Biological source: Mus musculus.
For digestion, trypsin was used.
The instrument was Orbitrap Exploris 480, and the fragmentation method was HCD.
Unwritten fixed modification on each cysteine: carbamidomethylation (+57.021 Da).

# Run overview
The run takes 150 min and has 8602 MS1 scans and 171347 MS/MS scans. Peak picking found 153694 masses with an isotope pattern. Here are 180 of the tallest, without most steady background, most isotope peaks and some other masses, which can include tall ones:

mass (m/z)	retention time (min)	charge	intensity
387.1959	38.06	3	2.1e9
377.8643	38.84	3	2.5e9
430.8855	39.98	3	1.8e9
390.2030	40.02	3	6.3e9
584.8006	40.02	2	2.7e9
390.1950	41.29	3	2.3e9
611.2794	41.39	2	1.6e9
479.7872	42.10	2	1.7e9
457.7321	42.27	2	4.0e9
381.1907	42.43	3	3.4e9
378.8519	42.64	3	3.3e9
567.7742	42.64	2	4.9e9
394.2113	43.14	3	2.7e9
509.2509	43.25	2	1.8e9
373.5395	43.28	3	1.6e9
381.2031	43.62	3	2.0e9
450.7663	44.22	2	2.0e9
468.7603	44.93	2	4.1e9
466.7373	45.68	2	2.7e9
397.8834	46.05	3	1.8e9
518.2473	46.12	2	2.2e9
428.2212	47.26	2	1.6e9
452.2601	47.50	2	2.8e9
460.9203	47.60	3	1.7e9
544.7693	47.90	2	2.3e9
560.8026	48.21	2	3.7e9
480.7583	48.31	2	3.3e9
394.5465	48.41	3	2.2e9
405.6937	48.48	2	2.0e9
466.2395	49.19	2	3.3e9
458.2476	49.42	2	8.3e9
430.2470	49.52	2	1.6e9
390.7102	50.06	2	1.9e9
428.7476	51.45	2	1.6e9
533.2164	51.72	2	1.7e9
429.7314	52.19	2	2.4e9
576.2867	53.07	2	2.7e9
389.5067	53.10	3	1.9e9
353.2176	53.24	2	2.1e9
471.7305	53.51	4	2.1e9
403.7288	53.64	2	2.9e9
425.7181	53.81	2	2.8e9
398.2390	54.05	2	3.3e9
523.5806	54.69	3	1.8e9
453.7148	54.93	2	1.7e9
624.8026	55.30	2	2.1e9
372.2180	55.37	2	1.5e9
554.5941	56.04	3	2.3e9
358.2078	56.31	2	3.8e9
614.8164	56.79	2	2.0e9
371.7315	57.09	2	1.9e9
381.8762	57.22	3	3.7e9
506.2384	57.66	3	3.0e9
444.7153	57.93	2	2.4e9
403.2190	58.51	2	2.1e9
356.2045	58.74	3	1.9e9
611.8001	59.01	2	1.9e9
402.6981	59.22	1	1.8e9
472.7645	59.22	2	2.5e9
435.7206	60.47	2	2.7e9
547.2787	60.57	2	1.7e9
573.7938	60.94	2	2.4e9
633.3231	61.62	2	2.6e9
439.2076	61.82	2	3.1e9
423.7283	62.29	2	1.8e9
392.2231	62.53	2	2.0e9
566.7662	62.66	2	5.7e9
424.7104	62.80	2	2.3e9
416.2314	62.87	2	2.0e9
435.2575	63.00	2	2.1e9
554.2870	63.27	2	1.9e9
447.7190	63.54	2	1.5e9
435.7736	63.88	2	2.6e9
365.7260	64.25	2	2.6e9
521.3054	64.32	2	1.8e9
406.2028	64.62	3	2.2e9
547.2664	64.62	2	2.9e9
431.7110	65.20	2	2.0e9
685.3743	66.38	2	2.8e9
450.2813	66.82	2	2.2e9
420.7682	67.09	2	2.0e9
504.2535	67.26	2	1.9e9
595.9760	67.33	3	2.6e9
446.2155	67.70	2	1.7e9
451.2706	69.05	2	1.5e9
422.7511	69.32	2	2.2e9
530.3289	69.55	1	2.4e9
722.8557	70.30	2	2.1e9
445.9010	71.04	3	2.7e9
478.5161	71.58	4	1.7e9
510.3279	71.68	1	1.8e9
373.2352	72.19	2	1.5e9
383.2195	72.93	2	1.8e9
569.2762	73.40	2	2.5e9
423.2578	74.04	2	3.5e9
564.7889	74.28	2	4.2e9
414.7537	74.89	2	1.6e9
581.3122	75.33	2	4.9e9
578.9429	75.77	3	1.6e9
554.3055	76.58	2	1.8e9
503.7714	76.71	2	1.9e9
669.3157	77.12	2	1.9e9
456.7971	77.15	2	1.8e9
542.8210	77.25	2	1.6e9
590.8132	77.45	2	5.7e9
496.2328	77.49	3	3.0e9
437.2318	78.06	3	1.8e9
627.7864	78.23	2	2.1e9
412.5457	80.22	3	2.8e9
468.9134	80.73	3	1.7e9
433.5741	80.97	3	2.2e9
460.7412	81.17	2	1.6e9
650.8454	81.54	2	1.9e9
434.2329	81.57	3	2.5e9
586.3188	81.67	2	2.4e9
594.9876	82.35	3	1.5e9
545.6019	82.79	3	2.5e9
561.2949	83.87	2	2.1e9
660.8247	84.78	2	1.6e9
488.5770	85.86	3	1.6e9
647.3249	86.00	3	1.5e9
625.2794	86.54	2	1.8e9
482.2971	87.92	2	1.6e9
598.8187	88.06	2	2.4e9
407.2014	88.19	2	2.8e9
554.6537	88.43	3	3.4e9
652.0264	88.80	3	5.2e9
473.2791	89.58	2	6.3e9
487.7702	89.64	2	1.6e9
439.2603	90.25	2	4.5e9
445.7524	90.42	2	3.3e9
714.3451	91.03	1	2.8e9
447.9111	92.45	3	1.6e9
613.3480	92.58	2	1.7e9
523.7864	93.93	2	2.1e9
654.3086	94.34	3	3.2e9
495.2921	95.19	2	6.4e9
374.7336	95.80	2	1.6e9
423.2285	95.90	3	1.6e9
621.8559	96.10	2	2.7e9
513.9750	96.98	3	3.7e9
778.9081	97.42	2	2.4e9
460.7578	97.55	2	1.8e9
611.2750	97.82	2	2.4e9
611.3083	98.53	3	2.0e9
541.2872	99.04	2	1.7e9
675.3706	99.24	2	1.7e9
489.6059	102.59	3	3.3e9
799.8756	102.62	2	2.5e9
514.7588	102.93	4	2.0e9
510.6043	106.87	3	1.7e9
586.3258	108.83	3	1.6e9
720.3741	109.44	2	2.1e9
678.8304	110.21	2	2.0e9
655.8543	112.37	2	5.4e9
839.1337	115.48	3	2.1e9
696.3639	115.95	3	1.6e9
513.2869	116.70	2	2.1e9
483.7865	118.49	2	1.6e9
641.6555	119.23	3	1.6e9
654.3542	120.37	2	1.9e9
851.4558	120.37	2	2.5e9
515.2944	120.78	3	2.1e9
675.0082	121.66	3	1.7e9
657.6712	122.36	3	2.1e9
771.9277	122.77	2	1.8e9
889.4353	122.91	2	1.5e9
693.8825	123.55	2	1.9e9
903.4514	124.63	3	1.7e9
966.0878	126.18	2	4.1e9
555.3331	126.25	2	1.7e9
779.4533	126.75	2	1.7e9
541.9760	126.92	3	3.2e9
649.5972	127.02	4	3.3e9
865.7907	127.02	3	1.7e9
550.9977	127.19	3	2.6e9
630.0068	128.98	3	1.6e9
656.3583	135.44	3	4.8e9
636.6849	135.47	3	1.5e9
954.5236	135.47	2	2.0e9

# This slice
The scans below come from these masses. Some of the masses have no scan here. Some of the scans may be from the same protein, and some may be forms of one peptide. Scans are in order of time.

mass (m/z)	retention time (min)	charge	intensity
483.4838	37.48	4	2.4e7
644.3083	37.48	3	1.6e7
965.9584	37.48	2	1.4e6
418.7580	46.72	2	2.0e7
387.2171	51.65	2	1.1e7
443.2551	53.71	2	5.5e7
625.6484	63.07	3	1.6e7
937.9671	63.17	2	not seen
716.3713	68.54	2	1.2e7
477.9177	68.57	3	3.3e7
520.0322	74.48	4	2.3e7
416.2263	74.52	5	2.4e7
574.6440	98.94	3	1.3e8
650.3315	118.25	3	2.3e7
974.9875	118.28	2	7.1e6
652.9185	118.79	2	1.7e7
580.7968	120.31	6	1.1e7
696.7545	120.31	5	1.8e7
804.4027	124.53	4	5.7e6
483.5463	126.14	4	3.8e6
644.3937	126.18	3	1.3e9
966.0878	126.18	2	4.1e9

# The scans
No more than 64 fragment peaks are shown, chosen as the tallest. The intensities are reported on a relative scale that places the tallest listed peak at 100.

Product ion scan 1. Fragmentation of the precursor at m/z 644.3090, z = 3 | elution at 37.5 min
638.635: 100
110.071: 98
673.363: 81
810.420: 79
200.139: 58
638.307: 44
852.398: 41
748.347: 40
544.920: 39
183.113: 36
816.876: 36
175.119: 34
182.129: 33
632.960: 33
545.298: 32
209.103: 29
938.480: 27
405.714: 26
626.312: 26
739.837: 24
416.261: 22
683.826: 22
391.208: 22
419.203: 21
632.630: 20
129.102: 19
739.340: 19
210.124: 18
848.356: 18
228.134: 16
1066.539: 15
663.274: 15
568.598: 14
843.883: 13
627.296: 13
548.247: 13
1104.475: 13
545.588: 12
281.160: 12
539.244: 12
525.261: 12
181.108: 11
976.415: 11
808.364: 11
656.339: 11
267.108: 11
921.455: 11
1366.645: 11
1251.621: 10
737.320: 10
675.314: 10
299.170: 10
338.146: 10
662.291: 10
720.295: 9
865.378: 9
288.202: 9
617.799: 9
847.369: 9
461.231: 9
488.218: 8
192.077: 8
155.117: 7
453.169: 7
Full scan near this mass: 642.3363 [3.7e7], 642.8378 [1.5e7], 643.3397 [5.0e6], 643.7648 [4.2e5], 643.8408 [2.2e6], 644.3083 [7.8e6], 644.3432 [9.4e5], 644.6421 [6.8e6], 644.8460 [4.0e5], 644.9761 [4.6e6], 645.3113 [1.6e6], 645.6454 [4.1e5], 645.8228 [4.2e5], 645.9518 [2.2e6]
Proposed sequence: QVAHEDGQQQHQEQLR [99%]
What each peak is:
mz,ion
175.119,y(1)
288.202,y(2)
416.261,y(3)
545.298,y(4)
673.363,y(5)
810.420,y(6)
405.714,y(6)^2
938.480,y(7)
1066.539,y(8)
1251.621,y(10)
626.312,y(10)^2
1366.645,y(11)
683.826,y(11)^2
748.347,y(12)^2
816.876,y(13)^2
544.920,y(13)^3
852.398,y(14)^2
568.598,y(14)^3
228.134,b(2)
299.170,b(3)
737.320,b(7)
865.378,b(8)
656.339,y(5)-NH3
921.455,y(7)-NH3
461.231,y(7)-NH3^2
525.261,y(8)-NH3^2
617.799,y(10)-NH3^2
675.314,y(11)-NH3^2
739.340,y(12)-H2O^2
739.837,y(12)-NH3^2
808.364,y(13)-NH3^2
843.883,y(14)-NH3^2
210.124,b(2)-H2O
281.160,b(3)-H2O
419.203,b(4)-NH3
548.247,b(5)-NH3
662.291,b(6)-H2O
663.274,b(6)-NH3
720.295,b(7)-NH3
847.369,b(8)-H2O
848.356,b(8)-NH3
976.415,b(9)-NH3
488.218,b(9)-H2O^2
1104.475,b(10)-NH3
200.139,a(2)
638.307,parent-H2O^3
638.635,parent-NH3^3
181.108,int(AH-CO)
209.103,int(AH)
267.108,int(HE)
338.146,int(AHE)
453.169,int(AHED)
110.071,H immonium

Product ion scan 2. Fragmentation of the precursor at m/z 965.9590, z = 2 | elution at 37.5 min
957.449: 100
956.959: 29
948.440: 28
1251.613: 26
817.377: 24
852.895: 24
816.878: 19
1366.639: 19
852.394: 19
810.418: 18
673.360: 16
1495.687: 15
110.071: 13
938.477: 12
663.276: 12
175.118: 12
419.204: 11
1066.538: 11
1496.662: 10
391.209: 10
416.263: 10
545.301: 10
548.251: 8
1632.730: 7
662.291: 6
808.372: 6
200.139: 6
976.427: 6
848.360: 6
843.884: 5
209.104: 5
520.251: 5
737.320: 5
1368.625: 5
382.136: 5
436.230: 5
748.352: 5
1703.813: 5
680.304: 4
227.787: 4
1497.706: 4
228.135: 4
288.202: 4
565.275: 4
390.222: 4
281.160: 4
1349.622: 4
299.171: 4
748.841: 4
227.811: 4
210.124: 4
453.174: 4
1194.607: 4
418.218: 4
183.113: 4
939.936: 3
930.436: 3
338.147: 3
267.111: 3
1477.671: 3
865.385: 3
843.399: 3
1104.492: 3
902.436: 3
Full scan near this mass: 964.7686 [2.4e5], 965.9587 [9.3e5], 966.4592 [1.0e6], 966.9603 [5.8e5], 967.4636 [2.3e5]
Same neutral mass as scan 1, in a different charge state and at about the same time. Recurring here: scan 1's y(6), y(7), y(8), y(10), y(11), y(12)^2, y(13)^2 and y(14)^2.
Proposed sequence: QVAHEDGQQQHQEQLR [99%]
What each peak is:
mz,ion
175.118,y(1)
288.202,y(2)
416.263,y(3)
545.301,y(4)
673.360,y(5)
810.418,y(6)
938.477,y(7)
1066.538,y(8)
1194.607,y(9)
1251.613,y(10)
1366.639,y(11)
1495.687,y(12)
748.352,y(12)^2
1632.730,y(13)
816.878,y(13)^2
1703.813,y(14)
852.394,y(14)^2
228.135,b(2)
299.171,b(3)
436.230,b(4)
565.275,b(5)
680.304,b(6)
737.320,b(7)
865.385,b(8)
1349.622,y(11)-NH3
1477.671,y(12)-H2O
808.372,y(13)-NH3^2
843.399,y(14)-H2O^2
843.884,y(14)-NH3^2
210.124,b(2)-H2O
281.160,b(3)-H2O
418.218,b(4)-H2O
419.204,b(4)-NH3
548.251,b(5)-NH3
662.291,b(6)-H2O
663.276,b(6)-NH3
848.360,b(8)-NH3
976.427,b(9)-NH3
1104.492,b(10)-NH3
1368.625,b(12)-H2O
200.139,a(2)
956.959,parent-H2O^2
957.449,parent-NH3^2
209.104,int(AH)
267.111,int(HE)
338.147,int(AHE)
382.136,int(HED)
453.174,int(AHED)
110.071,H immonium
817.377,y(13)^2 13C
852.895,y(14)^2 13C

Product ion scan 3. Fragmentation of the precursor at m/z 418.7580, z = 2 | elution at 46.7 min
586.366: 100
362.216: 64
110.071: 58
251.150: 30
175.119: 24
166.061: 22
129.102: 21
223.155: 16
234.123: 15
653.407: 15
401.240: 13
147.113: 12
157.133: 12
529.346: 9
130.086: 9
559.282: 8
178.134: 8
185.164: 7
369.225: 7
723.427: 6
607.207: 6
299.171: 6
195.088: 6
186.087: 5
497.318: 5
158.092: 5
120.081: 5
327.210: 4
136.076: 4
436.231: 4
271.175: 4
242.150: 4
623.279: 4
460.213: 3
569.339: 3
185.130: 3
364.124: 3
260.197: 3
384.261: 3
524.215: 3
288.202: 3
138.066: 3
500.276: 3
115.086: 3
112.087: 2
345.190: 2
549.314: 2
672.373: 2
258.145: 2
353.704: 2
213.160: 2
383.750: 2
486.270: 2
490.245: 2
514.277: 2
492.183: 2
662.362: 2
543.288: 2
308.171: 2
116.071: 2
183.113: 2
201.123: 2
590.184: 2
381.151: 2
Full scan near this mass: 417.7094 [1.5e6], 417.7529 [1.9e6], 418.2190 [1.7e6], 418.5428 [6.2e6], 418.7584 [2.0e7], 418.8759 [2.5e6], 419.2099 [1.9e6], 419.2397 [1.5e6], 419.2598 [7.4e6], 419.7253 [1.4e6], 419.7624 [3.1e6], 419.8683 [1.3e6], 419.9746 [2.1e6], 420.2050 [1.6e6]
Proposed sequence: LHGQLLR [99%]
What each peak is:
mz,ion
175.119,y(1)
288.202,y(2)
529.346,y(4)
586.366,y(5)
723.427,y(6)
362.216,y(6)^2
251.150,b(2)
308.171,b(3)
436.231,b(4)
549.314,b(5)
158.092,y(1)-NH3
271.175,y(2)-NH3
384.261,y(3)-NH3
569.339,y(5)-NH3
353.704,y(6)-NH3^2
223.155,a(2)
186.087,int(GQ)
195.088,int(HG)
299.171,int(GQL)
110.071,H immonium
112.087,R-NH3 immonium
Likely also present: AIGVKPPR (2+, m/z 419.27): b(2) 185.130, b(3) 242.150, y(3) 369.225, y(4) 497.318, y(6) 653.407

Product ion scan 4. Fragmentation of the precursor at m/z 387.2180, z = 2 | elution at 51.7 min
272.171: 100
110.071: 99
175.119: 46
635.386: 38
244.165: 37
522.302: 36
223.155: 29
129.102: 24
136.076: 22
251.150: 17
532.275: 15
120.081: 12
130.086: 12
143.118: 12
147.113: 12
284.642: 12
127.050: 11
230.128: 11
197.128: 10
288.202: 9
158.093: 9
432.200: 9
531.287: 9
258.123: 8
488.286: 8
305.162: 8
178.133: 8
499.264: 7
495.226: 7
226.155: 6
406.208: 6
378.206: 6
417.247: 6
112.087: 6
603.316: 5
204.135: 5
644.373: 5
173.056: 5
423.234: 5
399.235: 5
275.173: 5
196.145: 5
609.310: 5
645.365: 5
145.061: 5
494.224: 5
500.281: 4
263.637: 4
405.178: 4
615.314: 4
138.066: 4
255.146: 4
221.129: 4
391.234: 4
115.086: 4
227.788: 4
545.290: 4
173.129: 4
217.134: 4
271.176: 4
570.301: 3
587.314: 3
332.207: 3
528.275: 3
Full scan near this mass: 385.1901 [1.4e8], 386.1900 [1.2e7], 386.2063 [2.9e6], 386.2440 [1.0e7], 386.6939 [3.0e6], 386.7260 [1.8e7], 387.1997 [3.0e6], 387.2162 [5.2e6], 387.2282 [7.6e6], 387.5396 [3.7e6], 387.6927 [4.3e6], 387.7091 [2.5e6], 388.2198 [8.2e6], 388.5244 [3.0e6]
Proposed sequence: AWLQAGK [60%]
What each peak is:
mz,ion
147.113,y(1)
204.135,y(2)
275.173,y(3)
258.123,b(2)
499.264,b(4)
570.301,b(5)
129.102,y(1)-H2O
130.086,y(1)-NH3
609.310,b(6)-H2O
230.128,a(2)

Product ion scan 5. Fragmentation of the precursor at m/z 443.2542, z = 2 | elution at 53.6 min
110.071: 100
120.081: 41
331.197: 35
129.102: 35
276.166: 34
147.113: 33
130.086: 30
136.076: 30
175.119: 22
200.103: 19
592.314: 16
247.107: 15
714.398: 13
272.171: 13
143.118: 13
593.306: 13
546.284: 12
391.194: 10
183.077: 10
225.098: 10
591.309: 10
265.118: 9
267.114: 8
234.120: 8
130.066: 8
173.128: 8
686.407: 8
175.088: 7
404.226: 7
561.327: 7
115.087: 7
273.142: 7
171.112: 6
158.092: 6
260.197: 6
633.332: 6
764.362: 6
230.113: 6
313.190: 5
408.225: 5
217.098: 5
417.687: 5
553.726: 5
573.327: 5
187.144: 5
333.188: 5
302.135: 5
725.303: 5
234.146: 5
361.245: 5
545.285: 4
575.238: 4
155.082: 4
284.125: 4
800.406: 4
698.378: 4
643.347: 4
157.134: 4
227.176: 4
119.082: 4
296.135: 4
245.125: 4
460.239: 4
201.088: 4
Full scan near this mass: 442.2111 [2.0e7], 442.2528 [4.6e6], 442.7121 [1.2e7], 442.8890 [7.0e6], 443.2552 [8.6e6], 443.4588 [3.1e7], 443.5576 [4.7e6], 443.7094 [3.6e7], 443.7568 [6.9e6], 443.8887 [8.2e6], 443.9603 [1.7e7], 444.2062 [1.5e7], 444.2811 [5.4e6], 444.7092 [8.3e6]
Proposed sequence: AQLLEPSK [99%]
What each peak is:
mz,ion
147.113,y(1)
234.146,y(2)
331.197,y(3)
460.239,y(4)
573.327,y(5)
686.407,y(6)
200.103,b(2)
313.190,b(3)
129.102,y(1)-H2O
130.086,y(1)-NH3
183.077,b(2)-NH3

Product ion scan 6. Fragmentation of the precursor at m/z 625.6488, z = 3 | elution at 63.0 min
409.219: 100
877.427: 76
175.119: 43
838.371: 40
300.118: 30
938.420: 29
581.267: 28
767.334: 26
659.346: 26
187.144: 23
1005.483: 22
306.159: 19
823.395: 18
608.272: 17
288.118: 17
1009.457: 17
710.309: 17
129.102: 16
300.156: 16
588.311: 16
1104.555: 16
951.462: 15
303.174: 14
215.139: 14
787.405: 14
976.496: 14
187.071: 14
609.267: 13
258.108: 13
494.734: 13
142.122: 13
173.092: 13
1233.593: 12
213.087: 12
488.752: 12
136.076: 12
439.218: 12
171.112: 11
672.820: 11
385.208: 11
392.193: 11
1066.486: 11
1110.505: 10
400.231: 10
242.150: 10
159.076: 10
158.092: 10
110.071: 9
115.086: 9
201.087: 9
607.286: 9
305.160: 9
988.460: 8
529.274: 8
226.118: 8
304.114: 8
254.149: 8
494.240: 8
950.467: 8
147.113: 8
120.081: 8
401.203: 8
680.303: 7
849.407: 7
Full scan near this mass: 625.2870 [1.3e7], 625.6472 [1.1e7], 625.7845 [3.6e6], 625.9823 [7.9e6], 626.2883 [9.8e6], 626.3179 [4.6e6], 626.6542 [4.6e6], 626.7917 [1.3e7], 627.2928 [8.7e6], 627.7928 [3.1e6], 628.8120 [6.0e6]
Proposed sequence: LTGELQEVQPNHEAGPR [99%]
What each peak is:
mz,ion
175.119,y(1)
400.231,y(4)
529.274,y(5)
877.427,y(8)
439.218,y(8)^2
1005.483,y(9)
1104.555,y(10)
1233.593,y(11)
215.139,b(2)
401.203,b(4)
158.092,y(1)-NH3
988.460,y(9)-NH3
494.240,y(9)-H2O^2
494.734,y(9)-NH3^2
672.820,y(12)-NH3^2
254.149,b(3)-H2O
187.144,a(2)
226.118,int(AGP)
258.108,int(EAG)
288.118,int(TGE)
300.156,int(GEL)
110.071,H immonium
Likely also present: SPDIASASTDMR (2+, m/z 625.79): b(3) 300.118, y(2) 306.159, y(5) 609.267, y(6) 680.303, y(7) 767.334, y(8) 838.371, y(9) 951.462, y(10) 1066.486

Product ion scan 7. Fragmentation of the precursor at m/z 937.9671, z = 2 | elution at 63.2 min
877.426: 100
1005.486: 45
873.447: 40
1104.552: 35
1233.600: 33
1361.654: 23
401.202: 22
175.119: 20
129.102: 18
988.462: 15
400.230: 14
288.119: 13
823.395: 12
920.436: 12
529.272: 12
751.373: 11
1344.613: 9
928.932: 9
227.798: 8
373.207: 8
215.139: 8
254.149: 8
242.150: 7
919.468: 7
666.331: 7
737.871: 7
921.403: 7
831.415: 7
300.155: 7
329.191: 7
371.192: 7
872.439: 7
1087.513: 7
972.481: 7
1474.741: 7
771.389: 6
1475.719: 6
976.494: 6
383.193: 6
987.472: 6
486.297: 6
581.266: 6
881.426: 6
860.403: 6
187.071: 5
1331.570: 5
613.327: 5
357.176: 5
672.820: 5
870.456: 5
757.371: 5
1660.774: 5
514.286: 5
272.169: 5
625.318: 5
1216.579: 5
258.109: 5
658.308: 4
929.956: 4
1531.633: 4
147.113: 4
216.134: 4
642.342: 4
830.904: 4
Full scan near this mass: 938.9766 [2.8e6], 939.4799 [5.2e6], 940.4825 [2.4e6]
The same neutral mass as scan 6, in a different charge state and at about the same time. The peaks in common include that scan's b(4), y(1), y(4), y(5), y(8), y(9), y(10) and y(11).
Proposed sequence: LTGELQEVQPNHEAGPR [99%]
What each peak is:
mz,ion
175.119,y(1)
272.169,y(2)
329.191,y(3)
400.230,y(4)
529.272,y(5)
666.331,y(6)
877.426,y(8)
1005.486,y(9)
1104.552,y(10)
1233.600,y(11)
1361.654,y(12)
1474.741,y(13)
737.871,y(13)^2
830.904,y(15)^2
881.426,y(16)^2
215.139,b(2)
401.202,b(4)
514.286,b(5)
642.342,b(6)
771.389,b(7)
870.456,b(8)
1475.719,b(13)
860.403,y(8)-NH3
987.472,y(9)-H2O
988.462,y(9)-NH3
1216.579,y(11)-NH3
672.820,y(12)-NH3^2
254.149,b(3)-H2O
383.193,b(4)-H2O
625.318,b(6)-NH3
373.207,a(4)
187.071,int(GE)
242.150,int(LQ)
258.109,int(QE)
288.119,int(TGE)
300.155,int(GEL)
357.176,int(QEV)
371.192,int(ELQ)

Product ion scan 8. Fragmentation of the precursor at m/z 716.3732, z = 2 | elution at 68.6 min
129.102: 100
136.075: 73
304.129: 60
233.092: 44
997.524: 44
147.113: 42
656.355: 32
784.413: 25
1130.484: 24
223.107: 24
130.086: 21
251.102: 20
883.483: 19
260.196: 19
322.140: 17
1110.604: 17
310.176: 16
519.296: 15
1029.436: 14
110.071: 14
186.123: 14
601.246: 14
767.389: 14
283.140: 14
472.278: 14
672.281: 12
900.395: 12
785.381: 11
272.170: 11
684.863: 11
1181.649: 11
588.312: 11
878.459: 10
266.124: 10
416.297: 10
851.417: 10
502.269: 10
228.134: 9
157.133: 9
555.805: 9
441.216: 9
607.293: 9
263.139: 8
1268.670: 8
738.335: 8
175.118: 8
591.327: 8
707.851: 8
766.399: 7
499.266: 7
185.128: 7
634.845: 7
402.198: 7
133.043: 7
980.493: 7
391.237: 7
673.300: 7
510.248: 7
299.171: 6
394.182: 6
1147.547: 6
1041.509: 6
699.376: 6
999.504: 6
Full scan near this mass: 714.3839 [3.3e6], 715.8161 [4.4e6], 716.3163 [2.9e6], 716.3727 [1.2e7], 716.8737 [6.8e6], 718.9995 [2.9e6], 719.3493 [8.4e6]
Proposed sequence: YSALNVQHQMLK [99%]
What each peak is:
mz,ion
147.113,y(1)
260.196,y(2)
391.237,y(3)
519.296,y(4)
656.355,y(5)
784.413,y(6)
883.483,y(7)
997.524,y(8)
499.266,y(8)^2
1110.604,y(9)
555.805,y(9)^2
1181.649,y(10)
591.327,y(10)^2
1268.670,y(11)
634.845,y(11)^2
251.102,b(2)
322.140,b(3)
1041.509,b(9)
129.102,y(1)-H2O
130.086,y(1)-NH3
502.269,y(4)-NH3
767.389,y(6)-NH3
980.493,y(8)-NH3
233.092,b(2)-H2O
304.129,b(3)-H2O
223.107,a(2)
157.133,int(AL-CO)
185.128,int(AL)
228.134,int(LN)
266.124,int(QH)
299.171,int(ALN)
394.182,int(QHQ)
510.248,int(HQML)
110.071,H immonium
136.075,Y immonium

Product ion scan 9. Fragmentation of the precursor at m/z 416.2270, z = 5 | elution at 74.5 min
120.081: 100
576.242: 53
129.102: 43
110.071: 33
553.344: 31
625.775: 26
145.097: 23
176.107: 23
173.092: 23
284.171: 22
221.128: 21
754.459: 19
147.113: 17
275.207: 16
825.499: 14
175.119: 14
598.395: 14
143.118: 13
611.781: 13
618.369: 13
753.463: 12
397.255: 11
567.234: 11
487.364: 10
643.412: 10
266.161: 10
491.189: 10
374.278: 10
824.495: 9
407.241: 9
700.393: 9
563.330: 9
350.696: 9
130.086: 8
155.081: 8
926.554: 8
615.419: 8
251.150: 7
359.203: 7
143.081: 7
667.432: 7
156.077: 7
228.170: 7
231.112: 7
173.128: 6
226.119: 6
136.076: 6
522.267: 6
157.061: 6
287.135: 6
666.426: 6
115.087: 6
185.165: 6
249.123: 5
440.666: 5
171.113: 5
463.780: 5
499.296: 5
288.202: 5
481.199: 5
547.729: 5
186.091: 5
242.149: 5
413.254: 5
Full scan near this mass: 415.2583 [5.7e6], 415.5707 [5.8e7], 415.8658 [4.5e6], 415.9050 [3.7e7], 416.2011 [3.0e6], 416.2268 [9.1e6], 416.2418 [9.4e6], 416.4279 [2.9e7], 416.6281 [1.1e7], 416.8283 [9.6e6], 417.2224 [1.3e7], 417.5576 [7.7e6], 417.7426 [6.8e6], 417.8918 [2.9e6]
Proposed sequence: VGLTHTMEHEDVIQIVKK [90%]
What each peak is:
mz,ion
147.113,y(1)
275.207,y(2)
374.278,y(3)
487.364,y(4)
615.419,y(5)
625.775,b(11)^2
130.086,y(1)-NH3
598.395,y(5)-NH3
129.102,a(2)
110.071,H immonium
Likely also present: FTATASLGVIHK (3+, m/z 415.57): b(2) 249.123, y(2) 284.171, y(3) 397.255, y(5) 553.344, y(6) 666.426, y(7) 753.463, y(8) 824.495

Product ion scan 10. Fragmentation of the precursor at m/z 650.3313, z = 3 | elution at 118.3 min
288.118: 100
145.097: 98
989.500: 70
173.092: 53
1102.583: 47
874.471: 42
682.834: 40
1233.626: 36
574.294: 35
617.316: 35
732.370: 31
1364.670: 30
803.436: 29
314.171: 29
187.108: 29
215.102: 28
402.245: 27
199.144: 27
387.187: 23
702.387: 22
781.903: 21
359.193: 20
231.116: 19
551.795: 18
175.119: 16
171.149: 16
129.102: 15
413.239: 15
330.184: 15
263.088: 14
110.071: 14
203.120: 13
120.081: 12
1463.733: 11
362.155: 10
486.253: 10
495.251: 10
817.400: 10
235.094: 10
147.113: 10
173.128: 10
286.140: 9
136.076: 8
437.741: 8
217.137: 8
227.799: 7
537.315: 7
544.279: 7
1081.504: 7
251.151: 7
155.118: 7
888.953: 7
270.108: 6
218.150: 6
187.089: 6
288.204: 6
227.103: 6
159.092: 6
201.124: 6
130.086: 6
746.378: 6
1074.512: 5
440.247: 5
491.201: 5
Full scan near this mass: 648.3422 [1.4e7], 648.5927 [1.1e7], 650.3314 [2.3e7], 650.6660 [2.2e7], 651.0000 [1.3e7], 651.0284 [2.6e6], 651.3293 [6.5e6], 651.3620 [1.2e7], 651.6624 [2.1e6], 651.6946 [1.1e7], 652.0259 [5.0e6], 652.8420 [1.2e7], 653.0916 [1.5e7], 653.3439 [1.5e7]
Proposed sequence: TADVVVMMLDATKGDVQR [99%]
What each peak is:
mz,ion
175.119,y(1)
402.245,y(3)
574.294,y(5)
702.387,y(6)
803.436,y(7)
874.471,y(8)
437.741,y(8)^2
989.500,y(9)
495.251,y(9)^2
1102.583,y(10)
551.795,y(10)^2
1233.626,y(11)
617.316,y(11)^2
1364.670,y(12)
682.834,y(12)^2
1463.733,y(13)
732.370,y(13)^2
781.903,y(14)^2
888.953,y(16)^2
173.092,b(2)
288.118,b(3)
387.187,b(4)
486.253,b(5)
270.108,b(3)-H2O
145.097,a(2)
359.193,a(4)
171.149,int(VV-CO)
187.108,int(DV-CO)
199.144,int(VV)
203.120,int(VM-CO)
215.102,int(DV)
231.116,int(VM)
235.094,int(MM-CO)
263.088,int(MM)
286.140,int(ADV)
314.171,int(DVV)
330.184,int(VVM)
362.155,int(VMM)
413.239,int(DVVV)
491.201,int(MMLD)

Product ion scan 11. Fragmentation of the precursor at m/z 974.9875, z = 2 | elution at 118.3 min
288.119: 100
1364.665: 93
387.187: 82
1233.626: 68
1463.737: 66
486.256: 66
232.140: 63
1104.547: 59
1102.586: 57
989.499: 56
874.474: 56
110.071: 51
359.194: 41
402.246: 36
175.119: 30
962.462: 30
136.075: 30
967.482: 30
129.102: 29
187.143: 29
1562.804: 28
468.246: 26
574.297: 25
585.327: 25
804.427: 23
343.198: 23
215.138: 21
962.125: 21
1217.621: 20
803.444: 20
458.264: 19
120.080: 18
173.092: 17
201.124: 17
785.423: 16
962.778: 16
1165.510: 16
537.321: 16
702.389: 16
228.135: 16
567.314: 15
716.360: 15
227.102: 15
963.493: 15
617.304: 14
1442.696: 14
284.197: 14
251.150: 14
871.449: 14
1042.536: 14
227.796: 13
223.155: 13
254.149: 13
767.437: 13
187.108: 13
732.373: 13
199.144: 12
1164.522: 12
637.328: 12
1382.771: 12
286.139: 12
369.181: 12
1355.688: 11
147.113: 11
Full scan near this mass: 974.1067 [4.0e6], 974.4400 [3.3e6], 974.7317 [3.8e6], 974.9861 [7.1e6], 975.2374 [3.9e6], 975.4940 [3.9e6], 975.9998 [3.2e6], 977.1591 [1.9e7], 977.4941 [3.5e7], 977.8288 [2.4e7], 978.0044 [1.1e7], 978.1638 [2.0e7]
Same neutral mass as scan 10, in a different charge state and at about the same time. The peaks in common include that scan's y(7), y(8), y(9), y(10), y(11), y(12), y(13) and y(13)^2.
Proposed sequence: TADVVVMMLDATKGDVQR [90%]
What each peak is:
mz,ion
175.119,y(1)
402.246,y(3)
574.297,y(5)
702.389,y(6)
803.444,y(7)
874.474,y(8)
989.499,y(9)
1102.586,y(10)
1233.626,y(11)
1364.665,y(12)
1463.737,y(13)
732.373,y(13)^2
1562.804,y(14)
173.092,b(2)
288.119,b(3)
387.187,b(4)
486.256,b(5)
585.327,b(6)
716.360,b(7)
785.423,y(7)-H2O
369.181,b(4)-H2O
468.246,b(5)-H2O
567.314,b(6)-H2O
359.194,a(4)
458.264,a(5)
199.144,int(VV)
228.135,int(VQ)
286.139,int(ADV)
Likely also present: TLQVETLVQPPESCTESAAIGDTLHIHYTGSLVDGR (4+, m/z 974.49): b(2) 215.138, y(2) 232.140, b(3) 343.198, y(9) 967.482, y(10) 1104.547, y(11) 1217.621

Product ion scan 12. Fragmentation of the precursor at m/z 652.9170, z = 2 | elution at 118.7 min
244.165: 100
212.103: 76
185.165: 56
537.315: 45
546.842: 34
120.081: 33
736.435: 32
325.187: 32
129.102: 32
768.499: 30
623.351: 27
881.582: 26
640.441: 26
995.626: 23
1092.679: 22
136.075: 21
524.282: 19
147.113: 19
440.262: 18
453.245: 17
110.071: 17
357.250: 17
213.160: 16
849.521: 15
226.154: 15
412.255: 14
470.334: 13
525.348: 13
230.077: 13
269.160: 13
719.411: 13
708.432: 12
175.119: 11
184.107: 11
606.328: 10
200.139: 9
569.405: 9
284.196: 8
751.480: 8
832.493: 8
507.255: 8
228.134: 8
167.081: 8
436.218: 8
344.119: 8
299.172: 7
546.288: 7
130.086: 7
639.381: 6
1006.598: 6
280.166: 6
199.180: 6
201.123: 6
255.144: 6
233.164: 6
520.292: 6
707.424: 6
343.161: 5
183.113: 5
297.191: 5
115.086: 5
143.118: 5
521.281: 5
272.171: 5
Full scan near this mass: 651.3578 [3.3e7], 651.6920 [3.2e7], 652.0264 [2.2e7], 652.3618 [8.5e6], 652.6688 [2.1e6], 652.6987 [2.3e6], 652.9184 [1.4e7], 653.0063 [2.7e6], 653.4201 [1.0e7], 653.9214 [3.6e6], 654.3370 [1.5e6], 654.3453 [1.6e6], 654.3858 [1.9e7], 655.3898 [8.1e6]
Proposed sequence: VLPNIQAVLLPK [99%]
What each peak is:
mz,ion
147.113,y(1)
244.165,y(2)
357.250,y(3)
470.334,y(4)
569.405,y(5)
640.441,y(6)
768.499,y(7)
881.582,y(8)
995.626,y(9)
1092.679,y(10)
546.842,y(10)^2
213.160,b(2)
736.435,b(7)
129.102,y(1)-H2O
130.086,y(1)-NH3
226.154,y(2)-H2O
719.411,b(7)-NH3
185.165,a(2)
184.107,int(PN-CO)
200.139,int(NI-CO)
212.103,int(PN)
228.134,int(NI)
284.196,int(AVL)
299.172,int(QAV)
325.187,int(LPN)
412.255,int(IQAV)
453.245,int(PNIQ)
524.282,int(PNIQA)
623.351,int(PNIQAV)

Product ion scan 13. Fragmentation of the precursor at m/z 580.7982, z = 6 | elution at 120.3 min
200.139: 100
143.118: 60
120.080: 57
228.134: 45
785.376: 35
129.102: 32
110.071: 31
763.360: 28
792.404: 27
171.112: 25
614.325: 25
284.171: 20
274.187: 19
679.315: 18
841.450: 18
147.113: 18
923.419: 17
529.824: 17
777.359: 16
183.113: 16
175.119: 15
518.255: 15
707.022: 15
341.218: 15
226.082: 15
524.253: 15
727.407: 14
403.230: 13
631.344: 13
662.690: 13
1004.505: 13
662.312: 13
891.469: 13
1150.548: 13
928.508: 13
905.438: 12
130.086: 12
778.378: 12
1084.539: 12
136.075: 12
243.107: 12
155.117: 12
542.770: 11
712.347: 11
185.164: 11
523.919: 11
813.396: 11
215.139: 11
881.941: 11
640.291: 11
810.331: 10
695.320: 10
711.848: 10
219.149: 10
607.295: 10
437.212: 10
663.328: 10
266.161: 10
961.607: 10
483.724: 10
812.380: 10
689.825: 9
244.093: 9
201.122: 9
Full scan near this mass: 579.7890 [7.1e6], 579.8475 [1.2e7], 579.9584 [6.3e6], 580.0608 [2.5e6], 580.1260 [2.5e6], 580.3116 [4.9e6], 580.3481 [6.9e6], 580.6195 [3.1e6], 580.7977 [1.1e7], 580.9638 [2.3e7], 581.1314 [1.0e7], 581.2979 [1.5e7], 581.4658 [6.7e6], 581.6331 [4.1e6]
Proposed sequence: NLIDEGHAATQLVNQLHDAIIENENLSDKHK [90%]
What each peak is:
mz,ion
147.113,y(1)
284.171,y(2)
614.325,y(5)
727.407,y(6)
841.450,y(7)
1084.539,y(9)
542.770,y(9)^2
607.295,y(10)^2
881.941,y(15)^2
228.134,b(2)
341.218,b(3)
1150.548,b(11)
129.102,y(1)-H2O
130.086,y(1)-NH3
266.161,y(2)-H2O
200.139,a(2)
437.212,int(LHDA)
110.071,H immonium

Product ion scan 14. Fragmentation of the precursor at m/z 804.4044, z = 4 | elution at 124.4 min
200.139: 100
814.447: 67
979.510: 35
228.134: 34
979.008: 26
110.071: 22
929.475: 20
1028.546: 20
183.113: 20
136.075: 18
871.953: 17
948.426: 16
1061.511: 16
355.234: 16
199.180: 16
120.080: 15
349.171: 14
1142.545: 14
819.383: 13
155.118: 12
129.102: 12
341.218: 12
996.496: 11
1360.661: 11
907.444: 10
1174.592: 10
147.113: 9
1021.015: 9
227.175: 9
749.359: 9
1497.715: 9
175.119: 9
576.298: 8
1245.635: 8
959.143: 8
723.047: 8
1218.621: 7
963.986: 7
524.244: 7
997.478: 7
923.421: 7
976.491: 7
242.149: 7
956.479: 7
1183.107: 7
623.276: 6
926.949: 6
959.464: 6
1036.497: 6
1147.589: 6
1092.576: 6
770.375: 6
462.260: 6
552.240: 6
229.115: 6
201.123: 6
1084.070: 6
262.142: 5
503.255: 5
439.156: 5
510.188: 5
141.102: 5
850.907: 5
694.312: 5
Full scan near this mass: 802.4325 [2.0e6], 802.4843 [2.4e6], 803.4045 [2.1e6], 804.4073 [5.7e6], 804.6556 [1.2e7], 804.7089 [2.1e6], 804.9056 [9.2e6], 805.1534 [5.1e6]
Against scan 13, the neutral mass is about 265.16 Da lighter. Shared peaks include scan 13's b(2), b(3) and y(1). Shifted by that mass, divided by the ion's charge: that scan's y(5) to 349.171 (y(3) here), y(6) to 462.260 (y(4) here), y(7) to 576.298 (y(5) here), y(9) to 819.383 (y(7) here), y(15)^2 to 749.359 (y(13)^2 here).
Proposed sequence: NLIDEGHAATQLVNQLHDAIIENENLSDK [99%]
What each peak is:
mz,ion
147.113,y(1)
262.142,y(2)
349.171,y(3)
462.260,y(4)
576.298,y(5)
819.383,y(7)
948.426,y(8)
1061.511,y(9)
1174.592,y(10)
1245.635,y(11)
1360.661,y(12)
1497.715,y(13)
749.359,y(13)^2
926.949,y(16)^2
976.491,y(17)^2
1147.589,y(20)^2
1183.107,y(21)^2
1218.621,y(22)^2
996.496,y(27)^3
228.134,b(2)
341.218,b(3)
1021.015,b(19)^2
129.102,y(1)-H2O
200.139,a(2)
183.113,int(LS-H2O)
199.180,int(LI-CO)
201.123,int(LS)
227.175,int(LI)
242.149,int(QL)
439.156,int(DEGH)
110.071,H immonium

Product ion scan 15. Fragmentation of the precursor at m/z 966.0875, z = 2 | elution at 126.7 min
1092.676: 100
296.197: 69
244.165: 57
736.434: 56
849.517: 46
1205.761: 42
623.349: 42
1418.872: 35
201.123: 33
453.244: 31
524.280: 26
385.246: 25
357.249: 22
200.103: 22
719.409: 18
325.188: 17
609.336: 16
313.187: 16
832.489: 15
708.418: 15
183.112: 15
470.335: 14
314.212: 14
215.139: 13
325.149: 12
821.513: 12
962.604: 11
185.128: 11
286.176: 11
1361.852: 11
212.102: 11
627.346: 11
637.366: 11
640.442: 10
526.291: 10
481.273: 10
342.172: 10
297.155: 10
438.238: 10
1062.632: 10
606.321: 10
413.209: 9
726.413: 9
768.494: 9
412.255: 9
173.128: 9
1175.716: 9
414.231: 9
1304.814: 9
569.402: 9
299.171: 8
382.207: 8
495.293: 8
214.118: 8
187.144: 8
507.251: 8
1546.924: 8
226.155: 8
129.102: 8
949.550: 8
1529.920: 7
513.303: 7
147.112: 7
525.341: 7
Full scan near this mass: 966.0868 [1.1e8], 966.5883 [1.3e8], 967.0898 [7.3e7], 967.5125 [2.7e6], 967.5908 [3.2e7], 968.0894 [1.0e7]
Against scan 12, the neutral mass is about 626.34 Da heavier. The peaks in common include that scan's y(1), y(2), y(3), y(4), y(5), y(6), y(7) and y(10).
Proposed sequence: VTIAQGGVLPNIQAVLLPK [99%]
What each peak is:
mz,ion
147.112,y(1)
244.165,y(2)
357.249,y(3)
470.335,y(4)
569.402,y(5)
640.442,y(6)
768.494,y(7)
1092.676,y(10)
1205.761,y(11)
1361.852,y(13)
1418.872,y(14)
1546.924,y(15)
201.123,b(2)
385.246,b(4)
513.303,b(5)
627.346,b(7)
726.413,b(8)
129.102,y(1)-H2O
226.155,y(2)-H2O
183.112,b(2)-H2O
296.197,b(3)-H2O
495.293,b(5)-H2O
609.336,b(7)-H2O
173.128,a(2)
185.128,int(IA)
187.144,int(TI-CO)
200.103,int(AQ)
212.102,int(PN)
214.118,int(GGV)
215.139,int(TI)
286.176,int(TIA)
299.171,int(QAV)
313.187,int(IAQ)
325.188,int(LPN)
412.255,int(IQAV)
414.231,int(TIAQ)
453.244,int(PNIQ)
524.280,int(PNIQA)
623.349,int(PNIQAV)

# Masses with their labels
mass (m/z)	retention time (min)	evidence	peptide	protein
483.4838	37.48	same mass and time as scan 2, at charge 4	QVAHEDGQQQHQEQLR	Golim4
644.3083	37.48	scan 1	QVAHEDGQQQHQEQLR	Golim4
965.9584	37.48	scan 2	QVAHEDGQQQHQEQLR	Golim4
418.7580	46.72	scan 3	LHGQLLR	Golim4
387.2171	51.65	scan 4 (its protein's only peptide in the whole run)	AWLQAGK (uncertain)	Sh3tc1, if the peptide is right (rests on one peptide)
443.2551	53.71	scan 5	AQLLEPSK	Drg2
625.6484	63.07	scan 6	LTGELQEVQPNHEAGPR	Golim4
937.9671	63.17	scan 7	LTGELQEVQPNHEAGPR	Golim4
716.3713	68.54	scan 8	YSALNVQHQMLK	Golim4
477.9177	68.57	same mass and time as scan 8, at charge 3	YSALNVQHQMLK	Golim4
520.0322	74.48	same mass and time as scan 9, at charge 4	VGLTHTMEHEDVIQIVKK	Drg2
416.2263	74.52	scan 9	VGLTHTMEHEDVIQIVKK	Drg2
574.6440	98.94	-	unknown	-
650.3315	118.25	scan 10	TADVVVMMLDATKGDVQR	Drg2
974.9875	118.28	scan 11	TADVVVMMLDATKGDVQR	Drg2
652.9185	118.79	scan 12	VLPNIQAVLLPK	Hist2h2aa1 (or a close relative)
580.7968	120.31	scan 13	NLIDEGHAATQLVNQLHDAIIENENLSDKHK	Rfc4
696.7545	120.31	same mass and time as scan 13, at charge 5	NLIDEGHAATQLVNQLHDAIIENENLSDKHK	Rfc4
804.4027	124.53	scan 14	NLIDEGHAATQLVNQLHDAIIENENLSDK	Rfc4
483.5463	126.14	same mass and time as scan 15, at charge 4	VTIAQGGVLPNIQAVLLPK	Hist2h2aa1 (or a close relative)
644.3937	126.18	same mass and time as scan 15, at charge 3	VTIAQGGVLPNIQAVLLPK	Hist2h2aa1 (or a close relative)
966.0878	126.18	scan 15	VTIAQGGVLPNIQAVLLPK	Hist2h2aa1 (or a close relative)

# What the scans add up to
- Scans 1, 2, 3, 6, 7 and 8: 4 peptides of Golgi integral membrane protein 4 (Golim4, Q8BXA1). These scans cover residues 111-122, 248-264, 402-408 and 425-440 of its 655 residues.
- Scans 5, 9, 10 and 11: 3 peptides of Developmentally-regulated GTP-binding protein 2 (Drg2, Q9QXB9). These scans cover residues 39-46, 139-156 and 347-364 of its 364 residues.
- Scans 12 and 15: 2 peptides of Histone H2A type 2-A (Hist2h2aa1, Q6GSS7). These scans cover residues 101-119 of its 130 residues. Each could also come from a close relative.
- Scans 13 and 14: 2 peptides of Replication factor C subunit 4 (Rfc4, Q99J62). These scans cover residues 295-325 of its 364 residues.